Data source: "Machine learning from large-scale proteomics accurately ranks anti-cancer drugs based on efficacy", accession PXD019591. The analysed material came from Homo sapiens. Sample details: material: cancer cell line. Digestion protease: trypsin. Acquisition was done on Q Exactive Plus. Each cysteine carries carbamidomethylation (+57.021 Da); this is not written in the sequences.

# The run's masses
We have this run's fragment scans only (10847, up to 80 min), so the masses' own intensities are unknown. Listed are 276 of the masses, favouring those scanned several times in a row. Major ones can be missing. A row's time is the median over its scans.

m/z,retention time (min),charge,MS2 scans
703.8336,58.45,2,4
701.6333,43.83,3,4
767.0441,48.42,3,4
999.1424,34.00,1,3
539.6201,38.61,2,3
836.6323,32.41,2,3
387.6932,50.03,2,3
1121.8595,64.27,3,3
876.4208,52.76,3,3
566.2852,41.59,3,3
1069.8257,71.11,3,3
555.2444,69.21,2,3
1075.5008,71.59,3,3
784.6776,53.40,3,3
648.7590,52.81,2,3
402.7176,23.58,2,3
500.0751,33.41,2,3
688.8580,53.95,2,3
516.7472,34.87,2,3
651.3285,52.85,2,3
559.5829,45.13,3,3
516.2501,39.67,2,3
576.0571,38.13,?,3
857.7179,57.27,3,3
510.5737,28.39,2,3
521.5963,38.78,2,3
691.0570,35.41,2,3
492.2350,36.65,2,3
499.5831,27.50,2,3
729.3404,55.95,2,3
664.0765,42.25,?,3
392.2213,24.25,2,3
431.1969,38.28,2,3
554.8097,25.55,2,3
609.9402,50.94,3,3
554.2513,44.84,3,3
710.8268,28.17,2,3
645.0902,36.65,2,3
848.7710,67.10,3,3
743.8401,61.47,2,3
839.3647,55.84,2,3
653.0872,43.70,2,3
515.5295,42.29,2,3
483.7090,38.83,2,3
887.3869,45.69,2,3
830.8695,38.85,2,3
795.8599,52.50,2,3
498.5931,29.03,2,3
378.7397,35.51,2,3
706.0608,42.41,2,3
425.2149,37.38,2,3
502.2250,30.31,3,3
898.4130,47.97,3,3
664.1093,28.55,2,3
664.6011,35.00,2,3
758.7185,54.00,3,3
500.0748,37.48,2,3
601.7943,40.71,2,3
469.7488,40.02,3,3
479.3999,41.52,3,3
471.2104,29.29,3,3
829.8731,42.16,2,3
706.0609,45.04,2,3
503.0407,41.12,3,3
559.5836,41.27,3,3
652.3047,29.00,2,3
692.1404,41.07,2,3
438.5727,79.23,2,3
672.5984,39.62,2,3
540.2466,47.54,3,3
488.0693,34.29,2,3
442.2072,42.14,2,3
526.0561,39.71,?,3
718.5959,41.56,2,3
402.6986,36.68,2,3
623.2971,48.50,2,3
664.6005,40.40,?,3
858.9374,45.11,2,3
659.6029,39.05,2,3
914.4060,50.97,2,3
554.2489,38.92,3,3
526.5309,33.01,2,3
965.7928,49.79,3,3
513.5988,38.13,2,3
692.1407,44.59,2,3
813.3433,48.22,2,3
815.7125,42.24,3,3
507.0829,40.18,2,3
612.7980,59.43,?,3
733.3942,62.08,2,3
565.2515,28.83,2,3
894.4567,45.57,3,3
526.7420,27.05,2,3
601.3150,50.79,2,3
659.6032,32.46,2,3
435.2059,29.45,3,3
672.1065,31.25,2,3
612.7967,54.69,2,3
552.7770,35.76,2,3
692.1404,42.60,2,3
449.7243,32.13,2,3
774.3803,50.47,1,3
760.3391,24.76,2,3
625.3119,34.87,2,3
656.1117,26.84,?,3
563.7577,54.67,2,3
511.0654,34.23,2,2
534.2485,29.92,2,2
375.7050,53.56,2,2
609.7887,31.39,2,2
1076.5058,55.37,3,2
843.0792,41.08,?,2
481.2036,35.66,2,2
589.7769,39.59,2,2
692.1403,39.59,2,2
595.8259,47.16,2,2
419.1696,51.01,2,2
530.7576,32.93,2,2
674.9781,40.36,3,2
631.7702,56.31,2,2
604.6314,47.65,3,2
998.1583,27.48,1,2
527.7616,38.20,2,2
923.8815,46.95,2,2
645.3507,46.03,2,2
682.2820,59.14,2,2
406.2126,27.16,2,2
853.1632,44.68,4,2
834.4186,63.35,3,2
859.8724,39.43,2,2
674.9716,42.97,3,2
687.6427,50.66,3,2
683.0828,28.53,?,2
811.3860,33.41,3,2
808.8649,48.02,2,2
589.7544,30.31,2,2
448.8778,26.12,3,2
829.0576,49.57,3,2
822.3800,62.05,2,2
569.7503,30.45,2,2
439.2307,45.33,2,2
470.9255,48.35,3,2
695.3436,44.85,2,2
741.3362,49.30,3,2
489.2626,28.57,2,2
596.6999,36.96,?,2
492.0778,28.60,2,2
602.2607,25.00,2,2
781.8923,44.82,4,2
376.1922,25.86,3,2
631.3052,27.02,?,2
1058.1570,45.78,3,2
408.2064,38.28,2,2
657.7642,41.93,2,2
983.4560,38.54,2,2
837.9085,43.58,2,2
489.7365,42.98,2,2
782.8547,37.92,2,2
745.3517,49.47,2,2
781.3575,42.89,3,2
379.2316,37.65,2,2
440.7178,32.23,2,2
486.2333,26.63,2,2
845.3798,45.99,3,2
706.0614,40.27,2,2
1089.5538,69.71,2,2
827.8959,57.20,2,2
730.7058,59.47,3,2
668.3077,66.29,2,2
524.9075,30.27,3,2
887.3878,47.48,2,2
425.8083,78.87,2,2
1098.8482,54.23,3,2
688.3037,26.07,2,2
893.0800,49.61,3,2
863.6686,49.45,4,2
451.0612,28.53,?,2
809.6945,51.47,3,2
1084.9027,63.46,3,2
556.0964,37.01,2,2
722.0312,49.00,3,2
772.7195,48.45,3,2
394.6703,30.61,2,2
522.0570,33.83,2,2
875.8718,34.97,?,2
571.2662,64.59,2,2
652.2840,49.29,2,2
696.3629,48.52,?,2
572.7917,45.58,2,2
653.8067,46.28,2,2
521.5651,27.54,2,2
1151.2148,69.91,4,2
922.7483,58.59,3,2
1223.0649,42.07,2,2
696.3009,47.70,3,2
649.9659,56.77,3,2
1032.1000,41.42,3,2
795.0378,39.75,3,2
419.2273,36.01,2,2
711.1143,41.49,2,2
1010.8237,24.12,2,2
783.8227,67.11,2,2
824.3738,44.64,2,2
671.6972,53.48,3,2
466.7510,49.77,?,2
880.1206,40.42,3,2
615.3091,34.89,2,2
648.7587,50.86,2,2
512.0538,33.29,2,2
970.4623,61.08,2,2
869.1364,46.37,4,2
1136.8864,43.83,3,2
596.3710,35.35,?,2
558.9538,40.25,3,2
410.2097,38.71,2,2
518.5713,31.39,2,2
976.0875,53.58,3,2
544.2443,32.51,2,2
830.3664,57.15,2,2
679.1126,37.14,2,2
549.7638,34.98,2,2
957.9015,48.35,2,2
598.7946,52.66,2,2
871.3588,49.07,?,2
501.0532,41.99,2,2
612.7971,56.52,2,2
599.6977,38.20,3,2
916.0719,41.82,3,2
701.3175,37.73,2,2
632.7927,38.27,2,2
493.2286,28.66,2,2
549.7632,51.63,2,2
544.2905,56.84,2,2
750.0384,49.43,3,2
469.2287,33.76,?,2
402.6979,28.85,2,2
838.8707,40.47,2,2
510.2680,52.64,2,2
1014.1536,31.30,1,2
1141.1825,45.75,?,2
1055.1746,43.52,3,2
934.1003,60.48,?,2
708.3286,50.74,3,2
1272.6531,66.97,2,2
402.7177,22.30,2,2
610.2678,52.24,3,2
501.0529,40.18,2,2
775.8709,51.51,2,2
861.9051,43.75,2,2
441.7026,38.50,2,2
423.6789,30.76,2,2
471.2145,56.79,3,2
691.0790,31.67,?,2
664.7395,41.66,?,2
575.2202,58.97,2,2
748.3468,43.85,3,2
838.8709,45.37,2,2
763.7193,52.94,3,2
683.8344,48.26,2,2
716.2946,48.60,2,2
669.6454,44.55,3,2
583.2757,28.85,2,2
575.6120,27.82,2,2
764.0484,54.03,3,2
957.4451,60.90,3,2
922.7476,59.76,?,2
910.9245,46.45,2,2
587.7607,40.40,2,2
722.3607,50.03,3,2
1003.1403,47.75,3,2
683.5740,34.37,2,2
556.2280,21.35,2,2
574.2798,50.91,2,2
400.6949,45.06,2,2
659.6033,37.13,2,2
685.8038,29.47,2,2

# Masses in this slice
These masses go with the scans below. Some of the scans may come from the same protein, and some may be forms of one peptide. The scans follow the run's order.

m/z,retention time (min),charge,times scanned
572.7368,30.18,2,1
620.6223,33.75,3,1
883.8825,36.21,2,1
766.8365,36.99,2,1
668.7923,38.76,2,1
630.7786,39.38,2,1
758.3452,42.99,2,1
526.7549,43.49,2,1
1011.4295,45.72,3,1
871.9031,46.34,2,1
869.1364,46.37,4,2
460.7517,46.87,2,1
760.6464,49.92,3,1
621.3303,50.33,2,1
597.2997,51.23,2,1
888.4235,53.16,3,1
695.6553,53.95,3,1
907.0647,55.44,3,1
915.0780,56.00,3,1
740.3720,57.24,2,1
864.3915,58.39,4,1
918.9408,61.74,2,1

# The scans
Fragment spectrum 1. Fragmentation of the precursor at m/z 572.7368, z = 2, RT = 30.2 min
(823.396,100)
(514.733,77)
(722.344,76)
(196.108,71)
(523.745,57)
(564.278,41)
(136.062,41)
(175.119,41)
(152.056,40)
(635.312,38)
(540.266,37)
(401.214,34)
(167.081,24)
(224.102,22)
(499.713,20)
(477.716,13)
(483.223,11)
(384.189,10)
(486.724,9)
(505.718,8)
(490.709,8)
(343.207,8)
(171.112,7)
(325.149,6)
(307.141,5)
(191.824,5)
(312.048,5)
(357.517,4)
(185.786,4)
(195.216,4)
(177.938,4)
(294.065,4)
Peptide call: GS[+79.9663]PTSAYPER
Posterior probability: 99%
Annotation:
* 175.119 = y(1)
* 224.102 = b(3)-H3PO4
* 325.149 = b(4)-H3PO4
* 384.189 = y(3)-NH3
* 401.214 = y(3)
* 483.223 = b(6)-H3PO4
* 523.745 = precursor-H3PO4++
* 564.278 = y(4)
* 635.312 = y(5)
* 722.344 = y(6)
* 823.396 = y(7)

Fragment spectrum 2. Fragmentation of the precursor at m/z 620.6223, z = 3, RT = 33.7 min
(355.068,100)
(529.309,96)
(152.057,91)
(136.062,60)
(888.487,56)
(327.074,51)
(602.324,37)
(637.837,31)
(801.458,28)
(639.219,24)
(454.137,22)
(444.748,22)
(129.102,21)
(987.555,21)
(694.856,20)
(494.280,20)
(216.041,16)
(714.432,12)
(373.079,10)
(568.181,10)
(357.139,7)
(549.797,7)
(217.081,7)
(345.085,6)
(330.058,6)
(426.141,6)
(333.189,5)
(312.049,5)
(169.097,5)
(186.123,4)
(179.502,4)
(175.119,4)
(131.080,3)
Peptide call: EY[+79.9663]VNASEVSSGKPVSAR
Posterior probability: 99%
Annotation:
* 175.119 = y(1)
* 186.123 = int. GK
* 216.041 = imm Y(ph)
* 217.081 = int. SE
* 333.189 = y(3)
* 345.085 = a(2)
* 355.068 = b(2)-H2O
* 373.079 = b(2)
* 444.748 = y(9)++
* 454.137 = b(3)-H2O
* 494.280 = y(10)++
* 529.309 = y(5)
* 549.797 = y(11)-H2O++
* 568.181 = b(4)-H2O
* 602.324 = y(12)++
* 637.837 = y(13)++
* 639.219 = b(5)-H2O
* 694.856 = y(14)++
* 714.432 = y(7)
* 801.458 = y(8)
* 888.487 = y(9)
* 987.555 = y(10)

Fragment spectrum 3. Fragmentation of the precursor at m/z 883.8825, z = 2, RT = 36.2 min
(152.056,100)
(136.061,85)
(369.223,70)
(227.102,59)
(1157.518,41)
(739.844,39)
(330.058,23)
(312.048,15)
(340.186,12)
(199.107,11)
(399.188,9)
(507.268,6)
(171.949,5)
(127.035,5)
Peptide call: ATPELGSSENSASS[+79.9663]PPR
Posterior probability: 30%
Alternative assignments: ATPELGSS[+79.9663]ENSASSPPR 10%; ATPELGS[+79.9663]SENSASSPPR 10%; ATPELGSSENS[+79.9663]ASSPPR 5%; something else 45%
Annotation, assuming the first:
* 340.186 = int. PEL
* 369.223 = y(3)
* 399.188 = b(4)
* 1157.518 = y(12)-H3PO4

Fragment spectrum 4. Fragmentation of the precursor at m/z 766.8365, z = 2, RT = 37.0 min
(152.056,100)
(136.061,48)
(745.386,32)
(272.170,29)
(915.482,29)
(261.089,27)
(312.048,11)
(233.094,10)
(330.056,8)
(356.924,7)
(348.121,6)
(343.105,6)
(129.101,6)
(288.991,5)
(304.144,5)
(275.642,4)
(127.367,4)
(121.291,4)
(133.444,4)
Peptide call: MESTAGITTTTS[+79.9663]PR
Posterior probability: 65%
Alternative assignments: MESTAGIT[+79.9663]TTTSPR 10%; MESTAGITT[+79.9663]TTSPR 5%; MESTAGITTT[+79.9663]TSPR 5%; something else 15%
Annotation, assuming the first:
* 233.094 = a(2)
* 261.089 = b(2)
* 272.170 = y(2)
* 348.121 = b(3)
* 745.386 = y(7)-H3PO4
* 915.482 = y(9)-H3PO4

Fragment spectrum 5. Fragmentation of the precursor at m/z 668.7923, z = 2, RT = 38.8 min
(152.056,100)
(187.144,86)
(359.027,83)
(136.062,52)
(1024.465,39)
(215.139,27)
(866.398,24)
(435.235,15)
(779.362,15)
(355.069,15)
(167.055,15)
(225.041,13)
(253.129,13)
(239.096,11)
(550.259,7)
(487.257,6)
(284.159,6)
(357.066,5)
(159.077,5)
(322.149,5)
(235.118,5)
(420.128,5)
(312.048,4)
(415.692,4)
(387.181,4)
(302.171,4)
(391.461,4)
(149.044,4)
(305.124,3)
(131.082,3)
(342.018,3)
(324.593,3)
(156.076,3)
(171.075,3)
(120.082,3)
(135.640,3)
Peptide call: TLSASTQDLS[+79.9663]PH
Posterior probability: 99%
Annotation:
* 131.082 = int. SA-CO
* 156.076 = y(1)
* 159.077 = int. SA
* 187.144 = a(2)
* 215.139 = b(2)
* 235.118 = y(2)-H2O
* 253.129 = y(2)
* 284.159 = b(3)-H2O
* 302.171 = b(3)
* 322.149 = y(3)-H3PO4
* 420.128 = y(3)
* 435.235 = y(4)-H3PO4
* 550.259 = y(5)-H3PO4
* 779.362 = y(7)-H3PO4
* 866.398 = y(8)-H3PO4
* 1024.465 = y(10)-H3PO4

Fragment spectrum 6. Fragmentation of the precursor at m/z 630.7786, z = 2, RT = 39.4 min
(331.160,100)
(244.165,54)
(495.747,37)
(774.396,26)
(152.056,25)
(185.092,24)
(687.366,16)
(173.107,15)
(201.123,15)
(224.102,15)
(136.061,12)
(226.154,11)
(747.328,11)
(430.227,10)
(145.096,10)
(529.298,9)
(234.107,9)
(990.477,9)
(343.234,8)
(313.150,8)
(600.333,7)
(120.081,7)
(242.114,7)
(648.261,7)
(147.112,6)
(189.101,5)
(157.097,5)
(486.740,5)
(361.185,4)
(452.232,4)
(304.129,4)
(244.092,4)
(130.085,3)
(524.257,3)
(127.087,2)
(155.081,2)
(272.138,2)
Peptide call: ATS[+79.9663]FSSAGEVPK
Posterior probability: 90%
Alternative assignments: AT[+79.9663]SFSSAGEVPK 5%
Annotation, assuming the first:
* 120.081 = imm F
* 130.085 = y(1)-NH3
* 145.096 = a(2)
* 147.112 = y(1)
* 155.081 = b(2)-H2O
* 226.154 = y(2)-H2O
* 242.114 = b(3)-H3PO4
* 244.165 = y(2)
* 343.234 = y(3)
* 452.232 = y(9)-H2O++
* 495.747 = y(10)-H3PO4++
* 529.298 = y(5)
* 600.333 = y(6)
* 687.366 = y(7)
* 774.396 = y(8)
* 990.477 = y(10)-H3PO4

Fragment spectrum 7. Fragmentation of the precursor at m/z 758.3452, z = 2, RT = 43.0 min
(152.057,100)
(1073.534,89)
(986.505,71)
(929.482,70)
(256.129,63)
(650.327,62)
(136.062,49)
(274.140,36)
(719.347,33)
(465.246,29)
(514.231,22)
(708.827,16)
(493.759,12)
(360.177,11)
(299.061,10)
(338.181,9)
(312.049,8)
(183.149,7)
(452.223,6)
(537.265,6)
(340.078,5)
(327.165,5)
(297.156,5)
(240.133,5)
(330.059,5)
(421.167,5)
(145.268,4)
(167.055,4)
Peptide call: SSVASGPIS[+79.9663]PTNYR
Posterior probability: 99%
Annotation:
* 256.129 = b(3)-H2O
* 274.140 = b(3)
* 327.165 = b(4)-H2O
* 338.181 = y(2)
* 452.223 = y(3)
* 465.246 = y(8)-H3PO4++
* 493.759 = y(9)-H3PO4++
* 514.231 = y(8)++
* 537.265 = y(10)-H3PO4++
* 650.327 = y(5)
* 719.347 = y(6)-H3PO4
* 929.482 = y(8)-H3PO4
* 986.505 = y(9)-H3PO4
* 1073.534 = y(10)-H3PO4

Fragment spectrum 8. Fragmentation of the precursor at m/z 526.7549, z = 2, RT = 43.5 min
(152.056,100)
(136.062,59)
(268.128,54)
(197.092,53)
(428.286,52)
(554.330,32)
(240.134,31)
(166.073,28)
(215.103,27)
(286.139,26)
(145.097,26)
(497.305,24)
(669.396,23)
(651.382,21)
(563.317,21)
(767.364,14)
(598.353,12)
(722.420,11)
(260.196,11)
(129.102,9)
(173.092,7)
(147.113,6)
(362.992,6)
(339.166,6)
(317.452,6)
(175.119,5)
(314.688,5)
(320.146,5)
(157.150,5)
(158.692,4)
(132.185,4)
Peptide call: [+42.0106]-ATAATS[+79.9663]PALK
Posterior probability: 98%
Annotation:
* 129.102 = y(1)-H2O
* 145.097 = int. TA-CO
* 147.113 = y(1)
* 173.092 = int. TA
* 197.092 = b(2)-H2O
* 215.103 = b(2)
* 260.196 = y(2)
* 268.128 = b(3)-H2O
* 286.139 = b(3)
* 339.166 = b(4)-H2O
* 428.286 = y(4)
* 497.305 = y(5)-H3PO4
* 598.353 = y(6)-H3PO4
* 669.396 = y(7)-H3PO4
* 767.364 = y(7)

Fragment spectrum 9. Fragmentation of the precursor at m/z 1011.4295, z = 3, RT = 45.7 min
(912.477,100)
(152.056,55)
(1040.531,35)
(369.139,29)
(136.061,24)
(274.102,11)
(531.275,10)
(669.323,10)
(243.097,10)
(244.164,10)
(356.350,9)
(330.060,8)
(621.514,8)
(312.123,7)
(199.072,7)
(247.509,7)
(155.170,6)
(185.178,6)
Peptide call: [+42.0106]-AES[+79.9663]GESGGPPGSQDSAAGAEGAGAPAAAASAEPK
Posterior probability: 35%
Alternative assignments: [+42.0106]-AESGESGGPPGSQDS[+79.9663]AAGAEGAGAPAAAASAEPK 10%; [+42.0106]-AESGESGGPPGS[+79.9663]QDSAAGAEGAGAPAAAASAEPK 10%; [+42.0106]-AESGES[+79.9663]GGPPGSQDSAAGAEGAGAPAAAASAEPK 5%; something else 40%
Annotation, assuming the first:
* 243.097 = b(2)
* 244.164 = y(2)
* 274.102 = int. GES
* 312.123 = b(3)-H3PO4
* 369.139 = b(4)-H3PO4
* 531.275 = y(5)
* 912.477 = y(10)
* 1040.531 = y(12)

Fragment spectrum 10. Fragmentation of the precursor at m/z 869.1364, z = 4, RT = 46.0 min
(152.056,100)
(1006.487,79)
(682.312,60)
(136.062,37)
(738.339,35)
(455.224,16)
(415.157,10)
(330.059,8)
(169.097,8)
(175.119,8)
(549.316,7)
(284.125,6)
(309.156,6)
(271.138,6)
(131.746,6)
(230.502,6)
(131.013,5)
Peptide call: GGQGDPAVPTQQPADPSTPEQQNS[+79.9663]PSGSEQFVR
Posterior probability: 30%
Alternative assignments: GGQGDPAVPTQQPADPST[+79.9663]PEQQNSPSGSEQFVR 15%; GGQGDPAVPTQQPADPS[+79.9663]TPEQQNSPSGSEQFVR 5%; something else 50%
Annotation, assuming the first:
* 169.097 = int. PA
* 175.119 = y(1)
* 284.125 = int. DPA
* 415.157 = b(5)
* 455.224 = y(8)++
* 549.316 = y(4)
* 682.312 = b(8)
* 1006.487 = y(9)

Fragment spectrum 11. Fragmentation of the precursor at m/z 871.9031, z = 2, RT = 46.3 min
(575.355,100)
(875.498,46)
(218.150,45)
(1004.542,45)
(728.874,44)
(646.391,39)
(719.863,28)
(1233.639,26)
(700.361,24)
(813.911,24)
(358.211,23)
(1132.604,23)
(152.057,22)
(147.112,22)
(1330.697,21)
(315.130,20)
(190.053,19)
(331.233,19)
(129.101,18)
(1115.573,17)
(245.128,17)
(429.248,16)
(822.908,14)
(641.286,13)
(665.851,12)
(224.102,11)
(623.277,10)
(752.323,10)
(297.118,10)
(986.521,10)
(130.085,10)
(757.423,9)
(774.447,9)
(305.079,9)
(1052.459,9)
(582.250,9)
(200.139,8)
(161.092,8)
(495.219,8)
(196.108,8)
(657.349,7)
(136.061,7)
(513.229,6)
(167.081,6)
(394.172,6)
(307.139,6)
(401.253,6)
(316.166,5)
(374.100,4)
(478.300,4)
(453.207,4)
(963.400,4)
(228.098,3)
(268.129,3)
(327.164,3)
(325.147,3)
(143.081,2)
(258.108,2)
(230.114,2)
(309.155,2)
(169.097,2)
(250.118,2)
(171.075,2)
Peptide call: STGS[+79.9663]PTQETQAPFIAK
Posterior probability: 99%
Annotation:
* 129.101 = y(1)-H2O
* 130.085 = y(1)-NH3
* 147.112 = y(1)
* 161.092 = a(2)
* 169.097 = int. AP
* 171.075 = b(2)-H2O
* 200.139 = y(2)-H2O
* 218.150 = y(2)
* 228.098 = b(3)-H2O
* 230.114 = int. TQ
* 245.128 = int. PF
* 258.108 = int. QE
* 309.155 = int. PTQ-H2O
* 315.130 = b(4)-H3PO4
* 316.166 = int. APF
* 327.164 = int. PTQ
* 331.233 = y(3)
* 358.211 = int. PFI
* 429.248 = y(8)-H2O++
* 478.300 = y(4)
* 513.229 = b(6)-H3PO4
* 575.355 = y(5)
* 641.286 = b(7)-H3PO4
* 646.391 = y(6)
* 665.851 = y(12)++
* 700.361 = y(13)-H3PO4++
* 728.874 = y(14)-H3PO4++
* 757.423 = y(7)-NH3
* 774.447 = y(7)
* 822.908 = precursor-H3PO4++
* 875.498 = y(8)
* 986.521 = y(9)-H2O
* 1004.542 = y(9)
* 1115.573 = y(10)-NH3
* 1132.604 = y(10)
* 1233.639 = y(11)
* 1330.697 = y(12)

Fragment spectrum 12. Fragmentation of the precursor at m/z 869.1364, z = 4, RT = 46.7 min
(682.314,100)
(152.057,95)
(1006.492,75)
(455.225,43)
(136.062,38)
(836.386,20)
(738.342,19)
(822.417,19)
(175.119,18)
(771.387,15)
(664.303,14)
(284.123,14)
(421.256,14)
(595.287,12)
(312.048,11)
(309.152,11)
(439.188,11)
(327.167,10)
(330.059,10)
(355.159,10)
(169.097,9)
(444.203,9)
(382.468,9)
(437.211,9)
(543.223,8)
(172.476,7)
Peptide call: GGQGDPAVPTQQPADPSTPEQQNS[+79.9663]PSGSEQFVR
Posterior probability: 90%
Annotation:
* 169.097 = int. PA
* 175.119 = y(1)
* 284.123 = int. DPA
* 327.167 = int. PTQ
* 355.159 = int. PEQ
* 421.256 = y(3)
* 455.225 = y(8)++
* 595.287 = y(11)-H3PO4++
* 664.303 = b(8)-H2O
* 682.314 = b(8)
* 822.417 = y(7)
* 836.386 = y(15)-H3PO4++
* 1006.492 = y(9)

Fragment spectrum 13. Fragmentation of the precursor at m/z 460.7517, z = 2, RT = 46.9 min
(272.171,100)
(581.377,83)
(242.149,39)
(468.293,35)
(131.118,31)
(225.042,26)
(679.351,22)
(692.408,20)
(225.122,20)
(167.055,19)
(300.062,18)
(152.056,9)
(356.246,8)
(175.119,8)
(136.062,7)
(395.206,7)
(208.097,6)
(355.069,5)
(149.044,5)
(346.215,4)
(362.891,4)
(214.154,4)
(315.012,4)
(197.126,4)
Peptide call: LQILT[+79.9663]PR
Posterior probability: 98%
Annotation:
* 175.119 = y(1)
* 214.154 = a(2)
* 225.122 = b(2)-NH3
* 242.149 = b(2)
* 272.171 = y(2)
* 395.206 = y(6)-H2O++
* 468.293 = y(4)-H3PO4
* 581.377 = y(5)-H3PO4
* 679.351 = y(5)

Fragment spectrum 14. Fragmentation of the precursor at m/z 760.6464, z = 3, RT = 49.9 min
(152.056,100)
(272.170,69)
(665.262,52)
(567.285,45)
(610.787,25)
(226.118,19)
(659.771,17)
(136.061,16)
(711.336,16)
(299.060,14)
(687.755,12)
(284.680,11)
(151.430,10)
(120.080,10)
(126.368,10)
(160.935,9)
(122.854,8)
Peptide call: MEDEGGFPVPQENGQPES[+79.9663]PR
Posterior probability: 60%
Alternative assignments: something else 40%
Annotation:
* 120.080 = imm F
* 226.118 = int. PQ
* 272.170 = y(2)
* 567.285 = y(5)-H3PO4
* 610.787 = y(11)-H3PO4++
* 659.771 = y(11)++
* 665.262 = y(5)

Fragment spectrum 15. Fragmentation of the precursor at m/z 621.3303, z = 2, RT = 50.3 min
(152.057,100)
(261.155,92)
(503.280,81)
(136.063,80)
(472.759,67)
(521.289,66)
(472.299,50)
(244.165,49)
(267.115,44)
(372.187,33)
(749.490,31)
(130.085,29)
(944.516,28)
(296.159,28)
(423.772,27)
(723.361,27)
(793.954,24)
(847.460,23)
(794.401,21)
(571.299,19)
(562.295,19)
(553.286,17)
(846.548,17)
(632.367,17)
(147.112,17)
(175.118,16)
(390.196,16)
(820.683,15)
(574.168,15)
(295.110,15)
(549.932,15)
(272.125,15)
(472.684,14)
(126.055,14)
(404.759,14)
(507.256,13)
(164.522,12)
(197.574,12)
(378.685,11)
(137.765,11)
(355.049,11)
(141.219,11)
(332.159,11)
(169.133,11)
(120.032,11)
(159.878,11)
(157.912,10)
Peptide call: no reliable match

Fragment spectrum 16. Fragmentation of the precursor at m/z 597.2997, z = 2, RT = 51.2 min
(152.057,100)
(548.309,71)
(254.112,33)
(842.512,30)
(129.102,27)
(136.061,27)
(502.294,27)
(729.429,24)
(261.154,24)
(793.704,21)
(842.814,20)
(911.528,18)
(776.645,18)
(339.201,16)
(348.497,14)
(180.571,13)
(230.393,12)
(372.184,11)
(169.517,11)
Peptide call: SPS[+79.9663]LNLLQNK
Posterior probability: 60%
Alternative assignments: S[+79.9663]PSLNLLQNK 35%
Annotation, assuming the first:
* 129.102 = y(1)-H2O
* 254.112 = b(3)-H3PO4
* 261.154 = y(2)
* 372.184 = y(3)-NH3
* 502.294 = y(4)
* 548.309 = precursor-H3PO4++
* 729.429 = y(6)
* 842.512 = y(7)
* 911.528 = y(8)-H3PO4

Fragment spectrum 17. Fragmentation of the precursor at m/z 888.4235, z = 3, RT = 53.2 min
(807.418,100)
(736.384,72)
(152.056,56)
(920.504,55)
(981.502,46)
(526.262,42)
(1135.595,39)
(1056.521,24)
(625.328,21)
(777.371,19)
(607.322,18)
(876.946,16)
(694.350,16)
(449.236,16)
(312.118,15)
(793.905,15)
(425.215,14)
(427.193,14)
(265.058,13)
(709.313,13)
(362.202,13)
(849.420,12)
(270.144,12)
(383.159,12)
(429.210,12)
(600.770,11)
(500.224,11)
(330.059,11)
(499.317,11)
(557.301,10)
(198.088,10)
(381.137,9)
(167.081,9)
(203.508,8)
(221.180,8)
Peptide call: TPNNVVSTPAPS[+79.9663]PDASQLASSLSSQK
Posterior probability: 90%
Annotation:
* 265.058 = int. PS[+79.9663]
* 270.144 = int. TPA
* 362.202 = y(3)
* 425.215 = int. PNNV
* 427.193 = b(4)
* 449.236 = y(4)
* 526.262 = b(5)
* 607.322 = b(6)-H2O
* 625.328 = b(6)
* 694.350 = b(7)-H2O
* 736.384 = y(7)
* 807.418 = y(8)
* 876.946 = y(18)-H3PO4++
* 920.504 = y(9)
* 981.502 = b(10)
* 1135.595 = y(11)

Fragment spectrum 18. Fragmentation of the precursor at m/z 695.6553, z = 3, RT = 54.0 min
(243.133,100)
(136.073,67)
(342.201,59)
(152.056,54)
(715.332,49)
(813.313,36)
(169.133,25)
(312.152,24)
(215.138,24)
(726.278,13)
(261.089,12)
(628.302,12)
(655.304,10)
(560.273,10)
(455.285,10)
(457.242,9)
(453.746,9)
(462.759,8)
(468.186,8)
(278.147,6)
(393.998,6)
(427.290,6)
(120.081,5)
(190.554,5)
Peptide call: IEVLPVDTGAGGYSGNSGS[+79.9663]PK
Posterior probability: 80%
Alternative assignments: IEVLPVDTGAGGYSGNS[+79.9663]GSPK 10%
Annotation, assuming the first:
* 136.073 = imm Y
* 215.138 = a(2)
* 243.133 = b(2)
* 312.152 = int. PVD
* 342.201 = b(3)
* 427.290 = a(4)
* 455.285 = b(4)
* 457.242 = y(5)-H3PO4
* 468.186 = y(4)
* 628.302 = y(7)-H3PO4
* 715.332 = y(8)-H3PO4
* 726.278 = y(7)
* 813.313 = y(8)

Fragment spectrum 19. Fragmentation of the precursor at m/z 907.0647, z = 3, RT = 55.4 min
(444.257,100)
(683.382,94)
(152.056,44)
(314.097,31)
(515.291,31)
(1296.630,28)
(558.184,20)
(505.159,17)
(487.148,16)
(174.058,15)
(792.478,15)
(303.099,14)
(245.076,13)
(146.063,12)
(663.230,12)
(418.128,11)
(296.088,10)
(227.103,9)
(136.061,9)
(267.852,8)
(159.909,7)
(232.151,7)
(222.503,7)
Peptide call: [+42.0106]-MEDSASASLSSAAATGTSTST[+79.9663]PAAPTAR
Posterior probability: 30%
Alternative assignments: [+42.0106]-MEDSASASLSSAAATGTS[+79.9663]TSTPAAPTAR 15%; [+42.0106]-MEDSASASLSSAAATGTSTS[+79.9663]TPAAPTAR 15%; [+42.0106]-MEDSASASLSSAAATGTST[+79.9663]STPAAPTAR 10%; something else 30%
Annotation, assuming the first:
* 146.063 = a(1)
* 174.058 = b(1)
* 245.076 = int. ED
* 303.099 = b(2)
* 418.128 = b(3)
* 444.257 = y(4)
* 487.148 = b(4)-H2O
* 505.159 = b(4)
* 515.291 = y(5)
* 558.184 = b(5)-H2O
* 663.230 = b(6)
* 683.382 = y(7)

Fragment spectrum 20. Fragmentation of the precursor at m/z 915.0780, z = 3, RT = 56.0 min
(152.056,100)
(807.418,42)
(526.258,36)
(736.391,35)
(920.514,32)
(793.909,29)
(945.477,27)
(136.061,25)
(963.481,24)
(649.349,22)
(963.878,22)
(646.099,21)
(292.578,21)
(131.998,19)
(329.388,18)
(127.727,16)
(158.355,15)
Peptide call: TPNNVVST[+79.9663]PAPS[+79.9663]PDASQLASSLSSQK
Posterior probability: 30%
Alternative assignments: TPNNVVS[+79.9663]TPAPS[+79.9663]PDASQLASSLSSQK 10%; TPNNVVST[+79.9663]PAPSPDAS[+79.9663]QLASSLSSQK 10%; something else 50%
Annotation, assuming the first:
* 526.258 = b(5)
* 649.349 = y(6)
* 736.391 = y(7)
* 807.418 = y(8)
* 920.514 = y(9)
* 963.481 = b(10)-H3PO4

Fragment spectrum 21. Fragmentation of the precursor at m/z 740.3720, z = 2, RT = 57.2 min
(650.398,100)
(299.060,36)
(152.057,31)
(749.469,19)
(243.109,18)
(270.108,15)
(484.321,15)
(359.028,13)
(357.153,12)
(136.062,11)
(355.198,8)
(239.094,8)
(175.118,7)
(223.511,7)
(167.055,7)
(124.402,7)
Peptide call: NQNYLVPS[+79.9663]PVLR
Posterior probability: 98%
Annotation:
* 175.118 = y(1)
* 243.109 = b(2)
* 357.153 = b(3)
* 484.321 = y(4)
* 650.398 = y(6)-H3PO4
* 749.469 = y(7)-H3PO4

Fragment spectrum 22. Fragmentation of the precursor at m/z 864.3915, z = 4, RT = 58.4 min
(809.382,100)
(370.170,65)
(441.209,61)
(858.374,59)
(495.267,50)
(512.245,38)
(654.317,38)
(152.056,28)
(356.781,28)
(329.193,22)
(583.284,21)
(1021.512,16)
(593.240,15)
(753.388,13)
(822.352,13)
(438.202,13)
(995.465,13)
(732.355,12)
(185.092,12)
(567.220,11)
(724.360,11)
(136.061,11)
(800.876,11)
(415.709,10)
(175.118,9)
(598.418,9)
Peptide call: [+42.0106]-AAQGAAAAVAAGTSGVAGEGEPGPGENAAAEGTAPS[+79.9663]PGR
Posterior probability: 90%
Annotation:
* 175.118 = y(1)
* 185.092 = b(2)
* 329.193 = y(3)
* 370.170 = b(4)
* 441.209 = b(5)
* 495.267 = y(5)-H3PO4
* 512.245 = b(6)
* 583.284 = b(7)
* 593.240 = y(5)
* 654.317 = b(8)
* 732.355 = y(16)-H3PO4++
* 753.388 = b(9)
* 809.382 = y(18)-H3PO4++
* 822.352 = y(8)
* 858.374 = y(18)++

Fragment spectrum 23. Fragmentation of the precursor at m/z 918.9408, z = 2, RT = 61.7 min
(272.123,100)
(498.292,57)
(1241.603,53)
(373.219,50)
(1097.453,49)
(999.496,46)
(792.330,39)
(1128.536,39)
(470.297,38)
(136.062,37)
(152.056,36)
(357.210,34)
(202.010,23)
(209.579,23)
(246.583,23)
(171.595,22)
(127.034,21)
Peptide call: GVDLLLEGVQGESS[+79.9663]PTR
Posterior probability: 75%
Alternative assignments: GVDLLLEGVQGES[+79.9663]SPTR 10%
Annotation, assuming the first:
* 272.123 = b(3)
* 373.219 = y(3)
* 470.297 = a(5)
* 498.292 = b(5)
* 999.496 = y(10)-H3PO4
* 1097.453 = y(10)
* 1128.536 = y(11)-H3PO4
* 1241.603 = y(12)-H3PO4

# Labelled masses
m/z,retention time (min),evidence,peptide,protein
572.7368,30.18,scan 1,GS[+79.9663]PTSAYPER,FAM83H
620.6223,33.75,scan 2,EY[+79.9663]VNASEVSSGKPVSAR,ZNF185
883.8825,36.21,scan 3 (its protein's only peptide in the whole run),ATPELGSSENSASS[+79.9663]PPR (only a guess),"BRIP1, if the peptide is right (rests on one peptide)"
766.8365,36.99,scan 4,MESTAGITTTTS[+79.9663]PR (site uncertain),RB1CC1
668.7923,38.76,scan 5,TLSASTQDLS[+79.9663]PH,KLC3
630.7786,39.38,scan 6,ATS[+79.9663]FSSAGEVPK (site uncertain),ZNF185
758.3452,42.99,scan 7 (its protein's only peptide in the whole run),SSVASGPIS[+79.9663]PTNYR,HELZ2 (rests on one peptide)
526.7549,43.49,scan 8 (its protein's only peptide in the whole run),[+42.0106]-ATAATS[+79.9663]PALK,COG1 (rests on one peptide)
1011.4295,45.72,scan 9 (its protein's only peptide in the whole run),[+42.0106]-AES[+79.9663]GESGGPPGSQDSAAGAEGAGAPAAAASAEPK (only a guess),"UBQLN1, if the peptide is right (rests on one peptide)"
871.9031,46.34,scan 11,STGS[+79.9663]PTQETQAPFIAK,a variant or close relative of ZNF185
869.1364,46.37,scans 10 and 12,GGQGDPAVPTQQPADPSTPEQQNS[+79.9663]PSGSEQFVR,ZNF185
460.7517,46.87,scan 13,LQILT[+79.9663]PR,ZNF185
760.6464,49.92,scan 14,MEDEGGFPVPQENGQPES[+79.9663]PR (uncertain),"FAM83H, if the peptide is right"
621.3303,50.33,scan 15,no label,-
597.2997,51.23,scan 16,SPS[+79.9663]LNLLQNK (site uncertain),RIPK2
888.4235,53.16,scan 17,TPNNVVSTPAPS[+79.9663]PDASQLASSLSSQK,LMO7
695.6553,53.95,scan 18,IEVLPVDTGAGGYSGNSGS[+79.9663]PK (site uncertain),USP6NL
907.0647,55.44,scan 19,[+42.0106]-MEDSASASLSSAAATGTSTST[+79.9663]PAAPTAR (only a guess),"RSL1D1, if the peptide is right"
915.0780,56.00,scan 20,TPNNVVST[+79.9663]PAPS[+79.9663]PDASQLASSLSSQK (only a guess),"LMO7, if the peptide is right"
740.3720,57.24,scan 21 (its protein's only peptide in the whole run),NQNYLVPS[+79.9663]PVLR,ZNF639 (rests on one peptide)
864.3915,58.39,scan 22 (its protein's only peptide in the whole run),[+42.0106]-AAQGAAAAVAAGTSGVAGEGEPGPGENAAAEGTAPS[+79.9663]PGR,KAT8 (rests on one peptide)
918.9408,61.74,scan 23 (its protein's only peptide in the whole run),GVDLLLEGVQGESS[+79.9663]PTR (site uncertain),RPS6KC1 (rests on one peptide)

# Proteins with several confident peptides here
- Scans 2, 6, 11, 12 and 13: 5 peptides of Zinc finger protein 185 (ZNF185, O15231) or of its close relatives. Scan 10 may belong here too.